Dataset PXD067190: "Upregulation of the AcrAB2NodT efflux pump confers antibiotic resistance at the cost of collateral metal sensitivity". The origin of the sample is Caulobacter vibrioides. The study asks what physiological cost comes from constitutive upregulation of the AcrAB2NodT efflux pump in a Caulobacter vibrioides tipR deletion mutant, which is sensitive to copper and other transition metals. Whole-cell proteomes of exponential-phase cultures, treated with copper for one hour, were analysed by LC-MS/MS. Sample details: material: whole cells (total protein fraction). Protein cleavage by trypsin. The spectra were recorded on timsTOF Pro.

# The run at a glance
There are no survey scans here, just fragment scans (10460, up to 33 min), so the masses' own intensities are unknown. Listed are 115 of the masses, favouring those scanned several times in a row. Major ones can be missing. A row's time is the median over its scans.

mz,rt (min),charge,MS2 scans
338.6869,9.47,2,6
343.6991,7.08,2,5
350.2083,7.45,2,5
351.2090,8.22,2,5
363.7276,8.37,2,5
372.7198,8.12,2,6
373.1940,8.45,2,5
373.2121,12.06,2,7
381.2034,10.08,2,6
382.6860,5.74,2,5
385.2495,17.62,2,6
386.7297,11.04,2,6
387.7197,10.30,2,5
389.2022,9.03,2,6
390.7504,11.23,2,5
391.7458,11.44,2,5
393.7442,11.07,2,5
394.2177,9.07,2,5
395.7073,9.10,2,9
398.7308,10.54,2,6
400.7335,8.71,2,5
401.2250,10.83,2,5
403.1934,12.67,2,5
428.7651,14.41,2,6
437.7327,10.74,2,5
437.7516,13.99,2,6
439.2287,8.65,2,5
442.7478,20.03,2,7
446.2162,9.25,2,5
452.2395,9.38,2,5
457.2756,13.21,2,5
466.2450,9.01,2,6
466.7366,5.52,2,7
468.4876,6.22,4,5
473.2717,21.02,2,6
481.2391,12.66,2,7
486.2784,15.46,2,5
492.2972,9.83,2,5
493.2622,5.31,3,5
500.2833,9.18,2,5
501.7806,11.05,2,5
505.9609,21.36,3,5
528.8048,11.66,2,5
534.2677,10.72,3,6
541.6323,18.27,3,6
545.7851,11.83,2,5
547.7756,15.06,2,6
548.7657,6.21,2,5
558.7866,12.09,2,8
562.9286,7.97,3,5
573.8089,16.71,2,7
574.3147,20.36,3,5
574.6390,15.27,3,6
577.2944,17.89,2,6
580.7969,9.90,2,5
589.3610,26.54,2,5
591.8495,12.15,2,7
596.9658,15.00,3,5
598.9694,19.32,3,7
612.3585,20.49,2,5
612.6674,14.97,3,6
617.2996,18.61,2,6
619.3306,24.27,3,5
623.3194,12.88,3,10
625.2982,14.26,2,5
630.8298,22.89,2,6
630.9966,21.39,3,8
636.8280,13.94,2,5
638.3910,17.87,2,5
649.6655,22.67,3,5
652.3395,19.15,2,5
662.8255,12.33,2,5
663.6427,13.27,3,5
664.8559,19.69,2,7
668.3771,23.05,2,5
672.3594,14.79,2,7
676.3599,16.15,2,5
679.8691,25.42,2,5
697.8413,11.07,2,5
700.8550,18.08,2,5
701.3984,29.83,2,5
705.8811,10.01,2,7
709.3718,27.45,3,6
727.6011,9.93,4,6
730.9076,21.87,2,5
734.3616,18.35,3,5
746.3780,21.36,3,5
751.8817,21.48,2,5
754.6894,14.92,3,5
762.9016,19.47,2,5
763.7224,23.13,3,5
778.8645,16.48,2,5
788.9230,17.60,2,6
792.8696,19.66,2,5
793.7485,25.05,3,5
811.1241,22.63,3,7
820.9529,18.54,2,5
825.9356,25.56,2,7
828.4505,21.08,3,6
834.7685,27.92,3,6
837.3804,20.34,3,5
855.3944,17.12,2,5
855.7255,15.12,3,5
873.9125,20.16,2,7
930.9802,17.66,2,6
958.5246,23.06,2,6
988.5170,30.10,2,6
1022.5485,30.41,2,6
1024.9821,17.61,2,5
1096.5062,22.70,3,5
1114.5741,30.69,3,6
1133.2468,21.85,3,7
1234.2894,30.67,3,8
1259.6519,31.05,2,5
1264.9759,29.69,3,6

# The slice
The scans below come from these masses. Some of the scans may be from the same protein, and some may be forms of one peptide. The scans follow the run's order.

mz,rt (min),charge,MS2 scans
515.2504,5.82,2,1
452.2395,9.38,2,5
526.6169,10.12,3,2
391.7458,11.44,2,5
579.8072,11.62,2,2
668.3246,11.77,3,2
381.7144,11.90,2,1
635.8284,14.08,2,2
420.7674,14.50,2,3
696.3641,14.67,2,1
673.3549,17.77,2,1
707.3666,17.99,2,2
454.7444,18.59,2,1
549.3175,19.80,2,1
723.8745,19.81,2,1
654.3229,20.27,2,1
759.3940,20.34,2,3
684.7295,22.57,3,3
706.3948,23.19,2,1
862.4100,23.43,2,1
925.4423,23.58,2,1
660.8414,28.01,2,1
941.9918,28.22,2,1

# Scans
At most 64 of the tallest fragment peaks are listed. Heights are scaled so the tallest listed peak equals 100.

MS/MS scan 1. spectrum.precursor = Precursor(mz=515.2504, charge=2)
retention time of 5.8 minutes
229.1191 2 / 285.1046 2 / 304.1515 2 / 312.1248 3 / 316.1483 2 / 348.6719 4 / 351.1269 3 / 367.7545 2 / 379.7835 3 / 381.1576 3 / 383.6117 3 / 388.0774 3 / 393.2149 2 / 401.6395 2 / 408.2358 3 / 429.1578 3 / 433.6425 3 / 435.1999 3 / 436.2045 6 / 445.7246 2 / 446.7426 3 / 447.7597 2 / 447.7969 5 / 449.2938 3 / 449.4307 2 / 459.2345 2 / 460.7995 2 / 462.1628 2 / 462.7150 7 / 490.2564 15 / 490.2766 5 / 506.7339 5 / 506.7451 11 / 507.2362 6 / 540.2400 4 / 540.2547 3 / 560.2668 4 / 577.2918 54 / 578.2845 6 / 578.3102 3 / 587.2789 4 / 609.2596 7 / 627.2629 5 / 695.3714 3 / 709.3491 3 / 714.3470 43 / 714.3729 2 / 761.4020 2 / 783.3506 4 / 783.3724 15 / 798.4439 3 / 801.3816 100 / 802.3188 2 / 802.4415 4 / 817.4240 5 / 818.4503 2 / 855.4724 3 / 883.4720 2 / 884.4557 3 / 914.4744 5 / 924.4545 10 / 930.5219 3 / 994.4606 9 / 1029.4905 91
Rank 1: DISHSSVER, near certain, 99%
Protein: Adenylosuccinate lyase (CA606_09735, A0A290MRY4)
Identified fragments: 490.2564 y4, 577.2918 y5, 714.3470 y6, 801.3816 y7, 914.4744 y8, 229.1191 b2, 316.1483 b3, 540.2400 b5, 627.2629 b6, 560.2668 y5-NH3, 348.6719 y6-H2O²⁺, 783.3724 y7-H2O, 435.1999 b4-H2O, 609.2596 b6-H2O, 506.7339 parent-NH3²⁺, 1029.4905 parent, 507.2362 parent-NH3²⁺ 13C

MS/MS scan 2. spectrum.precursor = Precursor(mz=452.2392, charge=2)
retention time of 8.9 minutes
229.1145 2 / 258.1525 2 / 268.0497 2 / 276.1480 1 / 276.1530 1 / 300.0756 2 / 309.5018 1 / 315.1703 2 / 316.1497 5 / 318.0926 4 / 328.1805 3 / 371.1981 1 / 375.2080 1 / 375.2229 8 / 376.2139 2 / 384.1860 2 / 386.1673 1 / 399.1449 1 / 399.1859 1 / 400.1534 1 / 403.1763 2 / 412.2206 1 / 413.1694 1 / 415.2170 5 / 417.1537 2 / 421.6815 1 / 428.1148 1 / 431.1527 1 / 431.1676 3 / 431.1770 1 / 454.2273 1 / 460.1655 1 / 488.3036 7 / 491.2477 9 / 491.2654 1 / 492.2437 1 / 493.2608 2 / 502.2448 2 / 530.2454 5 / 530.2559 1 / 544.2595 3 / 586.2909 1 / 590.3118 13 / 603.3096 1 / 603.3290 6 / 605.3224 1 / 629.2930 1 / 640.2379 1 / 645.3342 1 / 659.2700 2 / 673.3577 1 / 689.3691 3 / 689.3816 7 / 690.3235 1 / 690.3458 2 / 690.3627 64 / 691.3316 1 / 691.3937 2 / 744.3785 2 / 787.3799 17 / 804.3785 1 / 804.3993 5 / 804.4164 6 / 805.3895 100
Rank 1: VDVVGDTAK, near certain, 99%
Protein: Tim44-like domain-containing protein (CC_3741, Q9A225)
Identified fragments: 491.2477 y5, 590.3118 y6, 689.3816 y7, 804.4164 y8, 787.3799 y8-NH3
Likely also present: VDSDIVEK/2 at m/z 452.73, with 276.1530 y2, 375.2229 y3, 530.2454 b5, 690.3627 y6, 805.3895 y7

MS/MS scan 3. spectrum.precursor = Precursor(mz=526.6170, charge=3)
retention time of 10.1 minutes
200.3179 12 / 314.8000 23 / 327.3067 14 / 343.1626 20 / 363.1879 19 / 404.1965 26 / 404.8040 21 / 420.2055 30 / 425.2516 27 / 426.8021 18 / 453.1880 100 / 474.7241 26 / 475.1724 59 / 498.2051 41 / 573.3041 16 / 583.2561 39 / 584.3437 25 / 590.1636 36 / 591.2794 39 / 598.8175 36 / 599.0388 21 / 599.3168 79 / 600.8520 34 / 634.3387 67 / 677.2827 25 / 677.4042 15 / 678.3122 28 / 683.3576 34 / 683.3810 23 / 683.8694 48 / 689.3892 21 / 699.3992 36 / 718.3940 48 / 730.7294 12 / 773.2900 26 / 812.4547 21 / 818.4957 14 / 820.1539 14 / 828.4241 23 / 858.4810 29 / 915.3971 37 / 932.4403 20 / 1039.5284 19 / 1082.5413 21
Rank 1: AAAPAPTAVEAERPAR, very likely, 90%
Protein: DEAD-box ATP-dependent RNA helicase RhpA (CC_1847, Q9A779)
Identified fragments: 699.3992 y6, 828.4241 y7, 598.8175 y11²⁺, 634.3387 y12²⁺, 718.3940 y14²⁺, 1082.5413 y10-NH3

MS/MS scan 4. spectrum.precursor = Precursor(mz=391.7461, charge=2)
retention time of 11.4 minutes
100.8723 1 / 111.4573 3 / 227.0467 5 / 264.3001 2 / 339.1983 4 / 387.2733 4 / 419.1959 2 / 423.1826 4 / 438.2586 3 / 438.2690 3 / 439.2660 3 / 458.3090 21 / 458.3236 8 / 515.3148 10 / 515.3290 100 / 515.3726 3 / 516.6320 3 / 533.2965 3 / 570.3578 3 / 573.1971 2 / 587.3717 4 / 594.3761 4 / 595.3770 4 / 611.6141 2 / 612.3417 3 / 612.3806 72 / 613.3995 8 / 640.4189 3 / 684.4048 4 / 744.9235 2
Rank 1: AVPGAIVR, near certain, 98%
Protein: 2,3,4,5-tetrahydropyridine-2,6-dicarboxylate N-succinyltransferase (dapD, Q9ABE7)
Identified fragments: 387.2733 y3, 458.3090 y4, 515.3290 y5, 612.3806 y6, 438.2690 int(PGAIV)

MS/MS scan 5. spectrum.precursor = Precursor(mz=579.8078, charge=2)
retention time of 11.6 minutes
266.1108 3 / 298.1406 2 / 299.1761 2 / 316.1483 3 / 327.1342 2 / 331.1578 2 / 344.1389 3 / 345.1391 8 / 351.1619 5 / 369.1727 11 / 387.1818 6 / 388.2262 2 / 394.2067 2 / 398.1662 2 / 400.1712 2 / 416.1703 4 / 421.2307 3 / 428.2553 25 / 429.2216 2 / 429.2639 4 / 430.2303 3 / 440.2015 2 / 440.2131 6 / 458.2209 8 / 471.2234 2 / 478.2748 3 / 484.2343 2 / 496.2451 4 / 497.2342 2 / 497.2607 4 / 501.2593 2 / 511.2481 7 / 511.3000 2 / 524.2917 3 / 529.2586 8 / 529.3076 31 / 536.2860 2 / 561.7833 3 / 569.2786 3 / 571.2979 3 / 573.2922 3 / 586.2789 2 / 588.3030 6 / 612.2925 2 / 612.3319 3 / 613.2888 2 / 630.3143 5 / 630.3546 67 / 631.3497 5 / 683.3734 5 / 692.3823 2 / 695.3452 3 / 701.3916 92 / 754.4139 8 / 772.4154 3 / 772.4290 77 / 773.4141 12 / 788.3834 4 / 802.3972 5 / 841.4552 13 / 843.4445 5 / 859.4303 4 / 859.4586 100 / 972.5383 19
Rank 1: ADISAATTGPVR, near certain, 99%
Protein: 2,3,4,5-tetrahydropyridine-2,6-dicarboxylate N-succinyltransferase (dapD, Q9ABE7)
Identified fragments: 428.2553 y4, 529.3076 y5, 630.3546 y6, 701.3916 y7, 772.4290 y8, 859.4586 y9, 430.2303 y9²⁺, 972.5383 y10, 387.1818 b4, 458.2209 b5, 529.2586 b6, 630.3143 b7, 788.3834 b9, 511.3000 y5-H2O, 683.3734 y7-H2O, 754.4139 y8-H2O, 841.4552 y9-H2O, 421.2307 y9-H2O²⁺, 369.1727 b4-H2O, 440.2131 b5-H2O, 511.2481 b6-H2O, 612.2925 b7-H2O, 571.2979 parent-NH3²⁺, 298.1406 int(DIS-H2O), 316.1483 int(DIS), 331.1578 int(SAAT)

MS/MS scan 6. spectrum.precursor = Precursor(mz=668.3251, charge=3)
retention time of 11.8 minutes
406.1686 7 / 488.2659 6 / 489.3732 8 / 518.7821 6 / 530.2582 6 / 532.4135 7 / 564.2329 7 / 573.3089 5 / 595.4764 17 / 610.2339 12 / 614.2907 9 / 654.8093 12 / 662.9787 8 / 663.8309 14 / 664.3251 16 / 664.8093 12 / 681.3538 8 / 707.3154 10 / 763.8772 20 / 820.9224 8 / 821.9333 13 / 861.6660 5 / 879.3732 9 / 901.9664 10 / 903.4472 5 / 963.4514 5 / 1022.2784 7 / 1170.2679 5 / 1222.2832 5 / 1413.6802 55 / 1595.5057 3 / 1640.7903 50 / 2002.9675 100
Rank 1: AGAYNLSSDSRPPNANGVGR, very likely, 90%
Protein: TonB-dependent receptor (CC_0991, Q9A9I9)
Identified fragments: 573.3089 y6, 663.8309 y13²⁺, 1413.6802 y14, 763.8772 y15²⁺, 1640.7903 y16, 820.9224 y16²⁺, 879.3732 b9, 707.3154 b14-NH3²⁺, 2002.9675 parent, 406.1686 int(GAYN)

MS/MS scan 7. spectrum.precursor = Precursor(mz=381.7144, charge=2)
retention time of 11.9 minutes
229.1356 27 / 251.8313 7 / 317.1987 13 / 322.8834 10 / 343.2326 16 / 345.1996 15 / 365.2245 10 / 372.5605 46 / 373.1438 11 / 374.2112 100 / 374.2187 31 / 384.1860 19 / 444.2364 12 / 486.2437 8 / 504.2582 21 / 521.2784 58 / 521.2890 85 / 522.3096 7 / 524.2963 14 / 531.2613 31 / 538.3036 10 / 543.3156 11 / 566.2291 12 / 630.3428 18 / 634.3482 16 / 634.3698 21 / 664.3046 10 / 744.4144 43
Rank 1: QLFGAAR, near certain, 98%
Protein: TonB-dependent receptor (CC_2928, Q9A4A9)
Identified fragments: 317.1987 y3, 374.2112 y4, 521.2784 y5, 634.3698 y6, 504.2582 y5-NH3

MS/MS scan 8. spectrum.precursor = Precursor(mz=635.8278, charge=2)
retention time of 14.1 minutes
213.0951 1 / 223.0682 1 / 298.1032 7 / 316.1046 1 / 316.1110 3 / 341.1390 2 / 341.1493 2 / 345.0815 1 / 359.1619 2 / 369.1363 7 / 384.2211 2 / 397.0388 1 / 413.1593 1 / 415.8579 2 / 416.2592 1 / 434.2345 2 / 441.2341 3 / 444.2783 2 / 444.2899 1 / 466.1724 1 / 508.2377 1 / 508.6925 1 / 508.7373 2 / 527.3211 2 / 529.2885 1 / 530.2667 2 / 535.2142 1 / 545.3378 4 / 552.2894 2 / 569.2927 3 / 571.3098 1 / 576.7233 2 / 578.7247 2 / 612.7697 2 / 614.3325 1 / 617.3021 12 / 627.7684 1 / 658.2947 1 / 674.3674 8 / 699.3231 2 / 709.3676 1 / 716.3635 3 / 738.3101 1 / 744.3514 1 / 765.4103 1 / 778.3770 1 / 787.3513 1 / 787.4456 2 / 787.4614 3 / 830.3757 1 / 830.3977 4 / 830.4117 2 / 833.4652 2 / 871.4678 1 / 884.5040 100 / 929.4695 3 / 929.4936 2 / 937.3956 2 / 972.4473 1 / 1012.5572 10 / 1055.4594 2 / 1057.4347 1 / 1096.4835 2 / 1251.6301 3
Rank 1: EEGAPLETPVTK, near certain, 99%
Protein: Electron transfer flavoprotein-ubiquinone oxidoreductase (CC_1334, Q9A8L9)
Identified fragments: 444.2783 y4, 545.3378 y5, 674.3674 y6, 787.4614 y7, 884.5040 y8, 1012.5572 y10, 571.3098 y11²⁺, 316.1110 b3, 527.3211 y5-H2O, 434.2345 y8-NH3²⁺, 298.1032 b3-H2O, 369.1363 b4-H2O, 441.2341 int(PLET)
Likely also present: TLEVNVSGPGSGR/2 at m/z 636.83, with 530.2667 y6, 716.3635 y8, 830.4117 y9, 929.4695 y10

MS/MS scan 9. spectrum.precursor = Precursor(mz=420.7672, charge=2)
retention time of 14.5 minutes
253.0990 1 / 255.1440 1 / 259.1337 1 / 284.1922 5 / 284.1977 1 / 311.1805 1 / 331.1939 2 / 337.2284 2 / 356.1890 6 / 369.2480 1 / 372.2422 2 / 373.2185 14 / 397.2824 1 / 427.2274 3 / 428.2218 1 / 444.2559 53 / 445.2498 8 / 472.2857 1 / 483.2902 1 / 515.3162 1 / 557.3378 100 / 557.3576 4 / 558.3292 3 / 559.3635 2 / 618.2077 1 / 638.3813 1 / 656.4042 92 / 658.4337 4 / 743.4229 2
Rank 1: ALVIAPTR, near certain, 99%
Protein: DEAD-box ATP-dependent RNA helicase RhpA (CC_1847, Q9A779)
Identified fragments: 373.2185 y3, 444.2559 y4, 557.3378 y5, 656.4042 y6, 284.1977 b3, 397.2824 b4, 356.1890 y3-NH3, 427.2274 y4-NH3

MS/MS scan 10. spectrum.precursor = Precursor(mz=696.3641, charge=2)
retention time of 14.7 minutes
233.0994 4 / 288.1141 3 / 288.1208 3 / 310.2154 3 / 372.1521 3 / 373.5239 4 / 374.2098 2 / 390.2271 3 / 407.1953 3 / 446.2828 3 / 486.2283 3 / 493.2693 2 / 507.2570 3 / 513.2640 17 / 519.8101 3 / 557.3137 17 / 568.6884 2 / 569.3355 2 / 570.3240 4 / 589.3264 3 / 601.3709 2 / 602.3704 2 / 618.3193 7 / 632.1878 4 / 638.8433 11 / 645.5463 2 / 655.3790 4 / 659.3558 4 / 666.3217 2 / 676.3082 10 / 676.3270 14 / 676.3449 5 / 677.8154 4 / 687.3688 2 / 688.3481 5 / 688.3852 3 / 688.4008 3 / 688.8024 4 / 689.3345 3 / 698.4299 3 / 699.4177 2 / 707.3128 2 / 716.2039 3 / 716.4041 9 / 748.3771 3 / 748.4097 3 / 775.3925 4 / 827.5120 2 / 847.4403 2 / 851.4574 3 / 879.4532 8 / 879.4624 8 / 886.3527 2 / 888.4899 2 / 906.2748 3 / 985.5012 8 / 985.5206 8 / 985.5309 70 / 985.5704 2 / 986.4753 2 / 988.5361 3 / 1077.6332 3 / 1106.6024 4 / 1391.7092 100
Rank 1: DYKPIVYPKPDG, near certain, 99%
Protein: Electron transfer flavoprotein-ubiquinone oxidoreductase (CC_1334, Q9A8L9)
Identified fragments: 288.1208 y3, 513.2640 y5, 676.3270 y6, 775.3925 y7, 888.4899 y8, 985.5309 y9, 493.2693 y9²⁺, 557.3137 y10²⁺, 638.8433 y11²⁺, 407.1953 b3, 716.4041 b6, 879.4624 b7, 486.2283 b4-H2O, 688.4008 a6, 851.4574 a7, 687.3688 parent-H2O²⁺, 1391.7092 parent, 570.3240 int(PIVYP)

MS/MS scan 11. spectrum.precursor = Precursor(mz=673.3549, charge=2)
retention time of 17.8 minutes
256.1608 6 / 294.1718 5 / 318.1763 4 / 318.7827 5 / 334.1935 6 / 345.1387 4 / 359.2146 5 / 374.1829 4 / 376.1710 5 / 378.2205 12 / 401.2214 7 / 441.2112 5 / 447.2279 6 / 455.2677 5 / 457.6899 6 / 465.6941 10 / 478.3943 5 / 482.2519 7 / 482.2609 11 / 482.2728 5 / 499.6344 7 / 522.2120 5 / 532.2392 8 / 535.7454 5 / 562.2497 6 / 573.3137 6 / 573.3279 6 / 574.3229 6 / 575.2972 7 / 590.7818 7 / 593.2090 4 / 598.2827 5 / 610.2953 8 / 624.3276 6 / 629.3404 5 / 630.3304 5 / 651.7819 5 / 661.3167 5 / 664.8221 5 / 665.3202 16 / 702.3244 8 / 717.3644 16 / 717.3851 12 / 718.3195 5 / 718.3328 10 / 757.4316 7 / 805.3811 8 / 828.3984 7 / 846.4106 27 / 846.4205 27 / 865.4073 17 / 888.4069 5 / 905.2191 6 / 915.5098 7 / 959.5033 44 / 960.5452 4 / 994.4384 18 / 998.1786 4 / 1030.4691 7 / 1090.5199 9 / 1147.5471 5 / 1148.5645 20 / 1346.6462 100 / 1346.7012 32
Rank 1: VVGMIEGSDPTLK, near certain, 99%
Protein: Peptidase M28 domain-containing protein (CC_2840, Q9A4J1)
Identified fragments: 573.3279 y5, 717.3851 y7, 846.4205 y8, 959.5033 y9, 1147.5471 y11, 256.1608 b3, 629.3404 b6, 888.4069 b9, 828.3984 y8-H2O, 482.2728 b5-H2O

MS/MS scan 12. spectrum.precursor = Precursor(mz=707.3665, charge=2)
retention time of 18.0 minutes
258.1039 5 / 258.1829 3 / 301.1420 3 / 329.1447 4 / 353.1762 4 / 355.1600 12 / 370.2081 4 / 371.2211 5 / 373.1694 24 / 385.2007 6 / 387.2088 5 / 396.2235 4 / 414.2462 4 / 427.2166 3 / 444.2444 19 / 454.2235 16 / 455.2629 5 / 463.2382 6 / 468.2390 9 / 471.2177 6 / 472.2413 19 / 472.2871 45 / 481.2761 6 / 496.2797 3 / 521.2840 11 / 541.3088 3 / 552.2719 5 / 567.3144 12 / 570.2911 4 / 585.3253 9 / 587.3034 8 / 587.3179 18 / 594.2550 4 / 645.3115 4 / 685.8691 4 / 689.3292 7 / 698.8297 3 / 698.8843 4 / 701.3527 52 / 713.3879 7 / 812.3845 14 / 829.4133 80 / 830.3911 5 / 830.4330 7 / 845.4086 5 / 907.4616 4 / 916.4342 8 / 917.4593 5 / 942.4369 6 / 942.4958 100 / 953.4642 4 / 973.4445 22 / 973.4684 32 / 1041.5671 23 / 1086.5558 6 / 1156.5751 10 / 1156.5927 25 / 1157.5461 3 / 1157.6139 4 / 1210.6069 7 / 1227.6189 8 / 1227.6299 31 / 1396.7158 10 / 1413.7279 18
Rank 1: SVADVLQNDPTVR, near certain, 99%
Protein: TonB-dependent receptor (CC_2928, Q9A4A9)
Identified fragments: 472.2871 y4, 587.3179 y5, 701.3527 y6, 829.4133 y7, 942.4958 y8, 1041.5671 y9, 521.2840 y9²⁺, 1156.5927 y10, 1227.6299 y11, 373.1694 b4, 472.2413 b5, 585.3253 b6, 713.3879 b7, 942.4369 b9, 455.2629 y4-NH3, 570.2911 y5-NH3, 812.3845 y7-NH3, 463.2382 y8-NH3²⁺, 1210.6069 y11-NH3, 355.1600 b4-H2O, 454.2235 b5-H2O, 567.3144 b6-H2O, 444.2444 a5, 1413.7279 parent, 471.2177 int(LQND)

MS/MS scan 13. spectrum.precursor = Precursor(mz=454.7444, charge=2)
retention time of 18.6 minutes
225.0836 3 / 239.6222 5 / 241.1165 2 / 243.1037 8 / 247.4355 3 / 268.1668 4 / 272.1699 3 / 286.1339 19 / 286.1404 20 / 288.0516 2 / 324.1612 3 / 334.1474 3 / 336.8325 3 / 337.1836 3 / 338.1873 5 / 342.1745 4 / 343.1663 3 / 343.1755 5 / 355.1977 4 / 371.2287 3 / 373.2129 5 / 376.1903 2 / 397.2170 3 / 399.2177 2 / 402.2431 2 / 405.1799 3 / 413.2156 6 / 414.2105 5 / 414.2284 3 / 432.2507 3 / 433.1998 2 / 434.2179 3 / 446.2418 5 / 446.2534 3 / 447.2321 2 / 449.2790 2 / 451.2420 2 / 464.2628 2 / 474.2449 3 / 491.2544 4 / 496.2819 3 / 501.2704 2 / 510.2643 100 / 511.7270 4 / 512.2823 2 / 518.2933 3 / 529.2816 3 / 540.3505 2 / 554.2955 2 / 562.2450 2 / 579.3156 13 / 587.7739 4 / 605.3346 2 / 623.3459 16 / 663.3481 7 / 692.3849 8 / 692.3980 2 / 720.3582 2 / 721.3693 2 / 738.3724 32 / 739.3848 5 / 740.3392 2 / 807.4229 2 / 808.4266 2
Rank 1: GLDIPAVSH, near certain, 99%
Protein: DEAD-box ATP-dependent RNA helicase RhpA (CC_1847, Q9A779)
Identified fragments: 243.1037 y2, 342.1745 y3, 413.2156 y4, 510.2643 y5, 623.3459 y6, 738.3724 y7, 286.1404 b3, 399.2177 b4, 496.2819 b5, 324.1612 y3-H2O, 605.3346 y6-H2O, 720.3582 y7-H2O, 371.2287 a4, 355.1977 int(PAVS)

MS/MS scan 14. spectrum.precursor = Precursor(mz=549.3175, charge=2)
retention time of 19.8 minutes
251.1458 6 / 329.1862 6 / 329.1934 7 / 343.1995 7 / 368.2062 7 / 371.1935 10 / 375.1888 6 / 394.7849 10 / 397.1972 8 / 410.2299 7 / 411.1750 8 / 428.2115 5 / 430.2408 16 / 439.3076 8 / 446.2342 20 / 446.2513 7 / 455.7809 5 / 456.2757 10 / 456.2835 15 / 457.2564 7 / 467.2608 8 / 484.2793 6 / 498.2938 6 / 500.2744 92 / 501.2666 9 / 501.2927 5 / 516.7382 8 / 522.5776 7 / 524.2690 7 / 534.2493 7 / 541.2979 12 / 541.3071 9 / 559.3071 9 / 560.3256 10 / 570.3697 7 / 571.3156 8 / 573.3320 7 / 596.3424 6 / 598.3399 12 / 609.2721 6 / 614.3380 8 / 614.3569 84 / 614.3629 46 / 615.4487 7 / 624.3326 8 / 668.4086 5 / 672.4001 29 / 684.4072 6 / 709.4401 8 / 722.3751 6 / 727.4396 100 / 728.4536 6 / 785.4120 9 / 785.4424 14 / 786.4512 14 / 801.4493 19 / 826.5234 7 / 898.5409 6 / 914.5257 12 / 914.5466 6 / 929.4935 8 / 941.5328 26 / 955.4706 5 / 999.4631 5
Rank 1: GVDVLIATPGR, near certain, 99%
Protein: DEAD-box ATP-dependent RNA helicase RhpA (CC_1847, Q9A779)
Identified fragments: 329.1934 y3, 430.2408 y4, 251.1458 y5²⁺, 614.3629 y6, 727.4396 y7, 826.5234 y8, 941.5328 y9, 371.1935 b4, 484.2793 b5, 668.4086 b7, 596.3424 y6-H2O, 709.4401 y7-H2O, 343.1995 a4, 456.2835 a5

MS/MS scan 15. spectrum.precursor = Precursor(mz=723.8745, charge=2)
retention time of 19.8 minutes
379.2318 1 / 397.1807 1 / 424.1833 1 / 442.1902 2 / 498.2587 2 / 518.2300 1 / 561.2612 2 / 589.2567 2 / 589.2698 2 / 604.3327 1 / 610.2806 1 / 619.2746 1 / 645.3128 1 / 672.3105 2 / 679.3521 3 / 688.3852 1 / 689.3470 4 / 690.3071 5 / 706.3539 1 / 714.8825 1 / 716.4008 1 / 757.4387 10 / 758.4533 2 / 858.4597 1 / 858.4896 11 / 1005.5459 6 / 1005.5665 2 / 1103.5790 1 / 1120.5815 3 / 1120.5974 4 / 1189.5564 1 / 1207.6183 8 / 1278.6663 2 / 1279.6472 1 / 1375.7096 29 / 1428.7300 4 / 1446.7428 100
Rank 1: APASDFTPSAEIIK, near certain, 99%
Protein: Peptidase M28 domain-containing protein (CC_2840, Q9A4J1)
Identified fragments: 757.4387 y7, 379.2318 y7²⁺, 858.4896 y8, 1005.5665 y9, 1120.5815 y10, 1207.6183 y11, 1278.6663 y12, 1375.7096 y13, 442.1902 b5, 589.2567 b6, 690.3071 b7, 1103.5790 y10-NH3, 679.3521 y13-H2O²⁺, 424.1833 b5-H2O, 672.3105 b7-H2O, 561.2612 a6, 714.8825 parent-H2O²⁺, 1446.7428 parent, 619.2746 int(PASDFT)

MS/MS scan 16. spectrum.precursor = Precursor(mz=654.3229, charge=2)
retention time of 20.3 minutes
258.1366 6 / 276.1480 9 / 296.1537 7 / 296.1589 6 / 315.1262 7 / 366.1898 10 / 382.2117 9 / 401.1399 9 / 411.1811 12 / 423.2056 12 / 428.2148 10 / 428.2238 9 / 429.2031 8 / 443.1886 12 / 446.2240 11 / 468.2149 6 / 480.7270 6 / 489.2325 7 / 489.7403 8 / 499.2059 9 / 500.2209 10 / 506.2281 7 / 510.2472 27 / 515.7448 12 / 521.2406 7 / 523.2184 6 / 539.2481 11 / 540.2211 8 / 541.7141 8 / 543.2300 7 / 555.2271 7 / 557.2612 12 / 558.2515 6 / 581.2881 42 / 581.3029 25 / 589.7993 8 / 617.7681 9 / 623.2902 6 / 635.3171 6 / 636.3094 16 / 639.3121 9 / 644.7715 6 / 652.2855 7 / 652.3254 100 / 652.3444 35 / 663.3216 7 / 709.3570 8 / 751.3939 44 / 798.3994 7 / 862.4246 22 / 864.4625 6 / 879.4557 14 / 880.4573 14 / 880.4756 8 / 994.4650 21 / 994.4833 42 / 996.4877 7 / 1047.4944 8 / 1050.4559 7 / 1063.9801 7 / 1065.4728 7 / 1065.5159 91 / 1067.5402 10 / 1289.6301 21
Rank 1: ELADQVAASFEK, near certain, 99%
Protein: DEAD-box ATP-dependent RNA helicase RhpA (CC_1847, Q9A779)
Identified fragments: 510.2472 y4, 581.2881 y5, 652.3254 y6, 751.3939 y7, 879.4557 y8, 994.4833 y9, 1065.5159 y10, 589.7993 y11²⁺, 429.2031 b4, 557.2612 b5, 798.3994 b8, 862.4246 y8-NH3, 489.2325 y9-NH3²⁺, 1047.4944 y10-H2O, 296.1589 b3-H2O, 411.1811 b4-H2O, 539.2481 b5-H2O, 540.2211 b5-NH3, 709.3570 b7-H2O, 315.1262 int(ADQ), 428.2148 int(LADQ), 880.4573 y8 13C

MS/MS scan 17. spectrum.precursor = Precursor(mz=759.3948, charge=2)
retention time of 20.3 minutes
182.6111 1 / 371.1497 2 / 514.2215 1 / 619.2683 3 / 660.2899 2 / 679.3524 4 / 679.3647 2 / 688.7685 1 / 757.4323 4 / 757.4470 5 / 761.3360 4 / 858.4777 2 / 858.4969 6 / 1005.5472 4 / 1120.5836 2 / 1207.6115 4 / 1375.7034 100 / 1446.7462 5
Relative to scan 15, this peptide measures about 71.04 Da heavier. Recurring here: scan 15's y7, y8, y9, y10, y11 and y13. Shifted by that mass: that scan's b6 to 660.2899 (b7 here), b7 to 761.3360 (b8 here).
Rank 1: AAPASDFTPSAEIIK, near certain, 99%
Protein: Peptidase M28 domain-containing protein (CC_2840, Q9A4J1)
Identified fragments: 757.4470 y7, 858.4969 y8, 1005.5472 y9, 1120.5836 y10, 1207.6115 y11, 1375.7034 y13, 1446.7462 y14, 660.2899 b7, 761.3360 b8, 679.3524 y13-H2O²⁺, 619.2683 int(PASDFT)

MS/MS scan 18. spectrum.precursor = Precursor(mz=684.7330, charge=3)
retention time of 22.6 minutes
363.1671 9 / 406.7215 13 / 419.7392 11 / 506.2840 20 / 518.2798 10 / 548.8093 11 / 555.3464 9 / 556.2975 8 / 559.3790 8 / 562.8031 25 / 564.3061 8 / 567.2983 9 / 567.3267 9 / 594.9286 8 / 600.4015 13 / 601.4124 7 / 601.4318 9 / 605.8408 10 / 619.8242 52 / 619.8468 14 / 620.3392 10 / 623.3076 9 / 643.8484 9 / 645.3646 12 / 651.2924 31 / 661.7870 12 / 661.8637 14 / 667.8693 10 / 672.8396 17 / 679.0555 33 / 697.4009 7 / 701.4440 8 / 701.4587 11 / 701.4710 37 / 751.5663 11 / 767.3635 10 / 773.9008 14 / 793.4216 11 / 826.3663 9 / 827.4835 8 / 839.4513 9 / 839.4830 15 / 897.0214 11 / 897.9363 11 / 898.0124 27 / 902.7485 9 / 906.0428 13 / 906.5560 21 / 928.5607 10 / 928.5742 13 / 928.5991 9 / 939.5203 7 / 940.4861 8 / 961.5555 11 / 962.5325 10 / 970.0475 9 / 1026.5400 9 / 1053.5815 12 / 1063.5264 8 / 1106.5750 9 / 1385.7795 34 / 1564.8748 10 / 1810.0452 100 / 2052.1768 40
Rank 1: IEVARPATTNANITQLLVK, near certain, 99%
Protein: DEAD-box ATP-dependent RNA helicase RhpA (CC_1847, Q9A779)
Identified fragments: 600.4015 y5, 701.4587 y6, 928.5742 y8, 1810.0452 y17, 970.0475 y18²⁺, 419.7392 b8²⁺, 939.5203 b9, 562.8031 b11²⁺, 619.8242 b12²⁺, 897.0214 y17-NH3²⁺, 518.2798 b10-H2O²⁺, 679.0555 parent-NH3³⁺, 2052.1768 parent

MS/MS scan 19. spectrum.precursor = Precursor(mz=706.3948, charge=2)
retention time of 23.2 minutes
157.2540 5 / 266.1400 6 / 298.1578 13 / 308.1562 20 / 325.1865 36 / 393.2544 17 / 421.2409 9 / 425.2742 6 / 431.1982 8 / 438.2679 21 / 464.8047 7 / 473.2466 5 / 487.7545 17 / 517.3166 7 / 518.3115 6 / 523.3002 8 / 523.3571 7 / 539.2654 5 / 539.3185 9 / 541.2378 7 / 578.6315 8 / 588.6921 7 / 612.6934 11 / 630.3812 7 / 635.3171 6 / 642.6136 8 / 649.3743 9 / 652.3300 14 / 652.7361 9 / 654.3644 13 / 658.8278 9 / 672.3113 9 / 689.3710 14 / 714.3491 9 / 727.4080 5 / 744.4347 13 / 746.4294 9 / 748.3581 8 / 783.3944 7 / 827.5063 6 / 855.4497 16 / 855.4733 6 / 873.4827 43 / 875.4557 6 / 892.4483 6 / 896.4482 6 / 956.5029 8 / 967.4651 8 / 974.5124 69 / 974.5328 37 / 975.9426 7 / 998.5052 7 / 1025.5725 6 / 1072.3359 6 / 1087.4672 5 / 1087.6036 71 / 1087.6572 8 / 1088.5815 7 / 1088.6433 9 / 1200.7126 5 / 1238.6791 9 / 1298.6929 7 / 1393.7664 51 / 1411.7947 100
Rank 1: NPILTENLTGLAR, near certain, 99%
Protein: Adenylosuccinate lyase (CA606_09735, A0A290MRY4)
Identified fragments: 517.3166 y5, 630.3812 y6, 744.4347 y7, 873.4827 y8, 974.5328 y9, 1087.6036 y10, 1200.7126 y11, 649.3743 y12²⁺, 325.1865 b3, 438.2679 b4, 539.3185 b5, 727.4080 y7-NH3, 855.4733 y8-H2O, 956.5029 y9-H2O, 308.1562 b3-NH3, 421.2409 b4-NH3, 1411.7947 parent, 425.2742 int(PILT)

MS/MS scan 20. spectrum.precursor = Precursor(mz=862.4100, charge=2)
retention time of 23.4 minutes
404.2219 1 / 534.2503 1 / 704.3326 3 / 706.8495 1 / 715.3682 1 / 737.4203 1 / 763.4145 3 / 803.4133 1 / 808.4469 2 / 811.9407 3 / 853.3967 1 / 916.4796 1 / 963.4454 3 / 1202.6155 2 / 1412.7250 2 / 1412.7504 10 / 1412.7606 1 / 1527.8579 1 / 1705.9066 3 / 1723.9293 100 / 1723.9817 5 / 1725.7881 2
Rank 1: DGLFTNLTTGSDVNNR, toss-up, 60%
Protein: TonB-dependent receptor (CC_0991, Q9A9I9), if the peptide is right
Identified fragments: 704.3326 y6, 963.4454 y9, 534.2503 b5, 853.3967 parent-H2O²⁺
Likely also present: TPLPLSQAIVNADGTAR/2 at m/z 862.47, with 404.2219 y4, 737.4203 b7, 916.4796 y9, 1202.6155 y12, 1412.7504 y14

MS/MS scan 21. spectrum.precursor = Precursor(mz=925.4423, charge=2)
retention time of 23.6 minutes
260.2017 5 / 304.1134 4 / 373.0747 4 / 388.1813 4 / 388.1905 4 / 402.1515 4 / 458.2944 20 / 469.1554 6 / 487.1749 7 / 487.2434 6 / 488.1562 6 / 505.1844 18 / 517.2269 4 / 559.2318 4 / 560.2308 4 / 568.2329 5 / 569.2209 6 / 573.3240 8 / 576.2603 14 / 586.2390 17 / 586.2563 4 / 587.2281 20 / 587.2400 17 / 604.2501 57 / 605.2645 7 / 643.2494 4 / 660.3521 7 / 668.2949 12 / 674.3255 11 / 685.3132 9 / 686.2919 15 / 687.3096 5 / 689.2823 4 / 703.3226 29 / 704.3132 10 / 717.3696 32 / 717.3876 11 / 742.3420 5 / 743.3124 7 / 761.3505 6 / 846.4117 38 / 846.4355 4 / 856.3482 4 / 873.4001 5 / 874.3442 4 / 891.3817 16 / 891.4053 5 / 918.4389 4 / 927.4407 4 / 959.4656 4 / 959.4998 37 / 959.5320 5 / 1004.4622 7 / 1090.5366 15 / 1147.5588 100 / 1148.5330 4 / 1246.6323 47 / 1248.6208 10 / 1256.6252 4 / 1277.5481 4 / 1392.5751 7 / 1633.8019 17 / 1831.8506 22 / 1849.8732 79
Against scan 11, this peptide measures about 504.17 Da heavier. Shared peaks include that scan's y5, y7, y8, y9 and y11. Moved by the same mass: scan 11's b9 to 1392.5751 (b14 here).
Rank 1: SESSNVVGMIEGSDPTLK, near certain, 99%
Protein: Peptidase M28 domain-containing protein (CC_2840, Q9A4J1)
Identified fragments: 458.2944 y4, 573.3240 y5, 660.3521 y6, 717.3696 y7, 846.4117 y8, 959.4998 y9, 1090.5366 y10, 1147.5588 y11, 1246.6323 y12, 1633.8019 y16, 304.1134 b3, 505.1844 b5, 604.2501 b6, 703.3226 b7, 891.3817 b9, 1004.4622 b10, 1277.5481 b13, 1392.5751 b14, 873.4001 y17-NH3²⁺, 487.1749 b5-H2O, 488.1562 b5-NH3, 586.2390 b6-H2O, 587.2281 b6-NH3, 685.3132 b7-H2O, 686.2919 b7-NH3, 742.3420 b8-H2O, 743.3124 b8-NH3, 874.3442 b9-NH3, 576.2603 a6, 1849.8732 parent, 388.1813 int(SSNV)

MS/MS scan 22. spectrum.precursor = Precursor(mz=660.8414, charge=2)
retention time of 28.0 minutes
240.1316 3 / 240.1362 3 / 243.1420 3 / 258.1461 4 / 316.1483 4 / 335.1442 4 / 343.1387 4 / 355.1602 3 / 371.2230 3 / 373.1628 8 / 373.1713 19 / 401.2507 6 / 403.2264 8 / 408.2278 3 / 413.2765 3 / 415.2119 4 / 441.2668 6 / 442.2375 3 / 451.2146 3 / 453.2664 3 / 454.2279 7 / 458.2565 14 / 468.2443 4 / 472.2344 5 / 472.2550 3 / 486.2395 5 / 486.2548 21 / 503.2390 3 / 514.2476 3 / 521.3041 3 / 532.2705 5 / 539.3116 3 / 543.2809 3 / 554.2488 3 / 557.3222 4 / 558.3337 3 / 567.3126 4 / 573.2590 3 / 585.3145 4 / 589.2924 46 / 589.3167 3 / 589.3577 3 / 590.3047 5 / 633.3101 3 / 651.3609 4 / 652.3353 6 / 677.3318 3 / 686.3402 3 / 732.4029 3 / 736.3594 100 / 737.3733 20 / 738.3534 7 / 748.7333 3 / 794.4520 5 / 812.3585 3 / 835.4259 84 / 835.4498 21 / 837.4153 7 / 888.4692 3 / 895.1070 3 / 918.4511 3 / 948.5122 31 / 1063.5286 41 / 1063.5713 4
Rank 1: GSLDIVFGEIDR, near certain, 99%
Protein: NADH-quinone oxidoreductase subunit D (nuoD, Q9A6X4)
Identified fragments: 403.2264 y3, 532.2705 y4, 589.2924 y5, 736.3594 y6, 835.4259 y7, 948.5122 y8, 1063.5286 y9, 258.1461 b3, 373.1713 b4, 486.2548 b5, 585.3145 b6, 918.4511 b9, 240.1362 b3-H2O, 355.1602 b4-H2O, 468.2443 b5-H2O, 567.3126 b6-H2O, 458.2565 a5, 652.3353 parent-NH3²⁺, 316.1483 int(SLD), 441.2668 int(LDIV)

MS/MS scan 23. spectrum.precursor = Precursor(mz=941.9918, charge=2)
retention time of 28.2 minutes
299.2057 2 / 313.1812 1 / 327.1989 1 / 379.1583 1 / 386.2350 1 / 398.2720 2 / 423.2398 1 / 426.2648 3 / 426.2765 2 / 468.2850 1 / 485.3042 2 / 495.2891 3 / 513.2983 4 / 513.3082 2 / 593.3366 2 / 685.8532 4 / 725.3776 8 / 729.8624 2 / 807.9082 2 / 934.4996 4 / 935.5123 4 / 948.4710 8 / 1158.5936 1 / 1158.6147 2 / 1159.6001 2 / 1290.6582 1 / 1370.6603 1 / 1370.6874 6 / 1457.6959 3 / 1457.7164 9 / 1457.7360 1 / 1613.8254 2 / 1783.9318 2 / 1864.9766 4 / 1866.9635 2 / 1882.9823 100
Rank 1: VGIGVSPDPLPEEGLFTR, near certain, 99%
Protein: Peptidase M28 domain-containing protein (CC_2840, Q9A4J1)
Identified fragments: 423.2398 y3, 593.3366 y5, 948.4710 y8, 1158.6147 y10, 1370.6874 y12, 685.8532 y12²⁺, 1457.7360 y13, 1613.8254 y15, 1783.9318 y17, 327.1989 b4, 426.2765 b5, 513.2983 b6, 725.3776 b8, 935.5123 b10, 1290.6582 b13, 495.2891 b6-H2O, 299.2057 a4, 485.3042 a6, 1882.9823 parent

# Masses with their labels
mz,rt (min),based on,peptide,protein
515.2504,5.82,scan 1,DISHSSVER,Adenylosuccinate lyase (A0A290MRY4)
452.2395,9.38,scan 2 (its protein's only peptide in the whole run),VDVVGDTAK,Tim44-like domain-containing protein (Q9A225) (rests on one peptide)
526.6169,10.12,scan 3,AAAPAPTAVEAERPAR,DEAD-box ATP-dependent RNA helicase RhpA (Q9A779)
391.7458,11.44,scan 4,AVPGAIVR,dapD
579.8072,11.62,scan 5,ADISAATTGPVR,dapD
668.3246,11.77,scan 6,AGAYNLSSDSRPPNANGVGR,TonB-dependent receptor (Q9A9I9)
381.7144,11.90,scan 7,QLFGAAR,TonB-dependent receptor (Q9A4A9)
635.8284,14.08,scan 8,EEGAPLETPVTK,Electron transfer flavoprotein-ubiquinone oxidoreductase (Q9A8L9)
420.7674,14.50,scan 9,ALVIAPTR,DEAD-box ATP-dependent RNA helicase RhpA (Q9A779)
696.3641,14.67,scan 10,DYKPIVYPKPDG,Electron transfer flavoprotein-ubiquinone oxidoreductase (Q9A8L9)
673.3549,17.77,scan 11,VVGMIEGSDPTLK,Peptidase M28 domain-containing protein (Q9A4J1)
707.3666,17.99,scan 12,SVADVLQNDPTVR,TonB-dependent receptor (Q9A4A9)
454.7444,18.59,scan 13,GLDIPAVSH,DEAD-box ATP-dependent RNA helicase RhpA (Q9A779)
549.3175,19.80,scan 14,GVDVLIATPGR,DEAD-box ATP-dependent RNA helicase RhpA (Q9A779)
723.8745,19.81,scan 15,APASDFTPSAEIIK,Peptidase M28 domain-containing protein (Q9A4J1)
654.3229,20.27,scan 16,ELADQVAASFEK,DEAD-box ATP-dependent RNA helicase RhpA (Q9A779)
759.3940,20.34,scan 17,AAPASDFTPSAEIIK,Peptidase M28 domain-containing protein (Q9A4J1)
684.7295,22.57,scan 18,IEVARPATTNANITQLLVK,DEAD-box ATP-dependent RNA helicase RhpA (Q9A779)
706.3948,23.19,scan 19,NPILTENLTGLAR,Adenylosuccinate lyase (A0A290MRY4)
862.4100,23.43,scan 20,DGLFTNLTTGSDVNNR (uncertain),"TonB-dependent receptor (Q9A9I9), if the peptide is right"
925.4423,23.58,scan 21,SESSNVVGMIEGSDPTLK,Peptidase M28 domain-containing protein (Q9A4J1)
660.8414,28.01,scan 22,GSLDIVFGEIDR,nuoD
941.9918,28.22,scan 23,VGIGVSPDPLPEEGLFTR,Peptidase M28 domain-containing protein (Q9A4J1)

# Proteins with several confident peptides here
- Scans 1 and 19: 2 peptides of Adenylosuccinate lyase (CA606_09735, A0A290MRY4). These scans cover residues 273-285 and 305-313 of its 436 residues.
- Scans 3, 9, 13, 14, 16 and 18: 6 peptides of DEAD-box ATP-dependent RNA helicase RhpA (CC_1847, Q9A779). These scans cover residues 76-95, 123-133, 206-224, 309-317 and 459-474 of its 517 residues.
- Scans 4 and 5: 2 peptides of 2,3,4,5-tetrahydropyridine-2,6-dicarboxylate N-succinyltransferase (dapD, Q9ABE7). These scans cover residues 16-27 and 109-116 of its 276 residues.
- Scans 7 and 12: 2 peptides of TonB-dependent receptor (CC_2928, Q9A4A9). These scans cover residues 89-101 and 295-301 of its 721 residues.
- Scans 8 and 10: 2 peptides of Electron transfer flavoprotein-ubiquinone oxidoreductase (CC_1334, Q9A8L9). These scans cover residues 76-87 and 442-453 of its 558 residues.
- Scans 11, 15, 17, 21 and 23: 5 peptides of Peptidase M28 domain-containing protein (CC_2840, Q9A4J1). These scans cover residues 43-57, 316-333 and 459-476 of its 571 residues.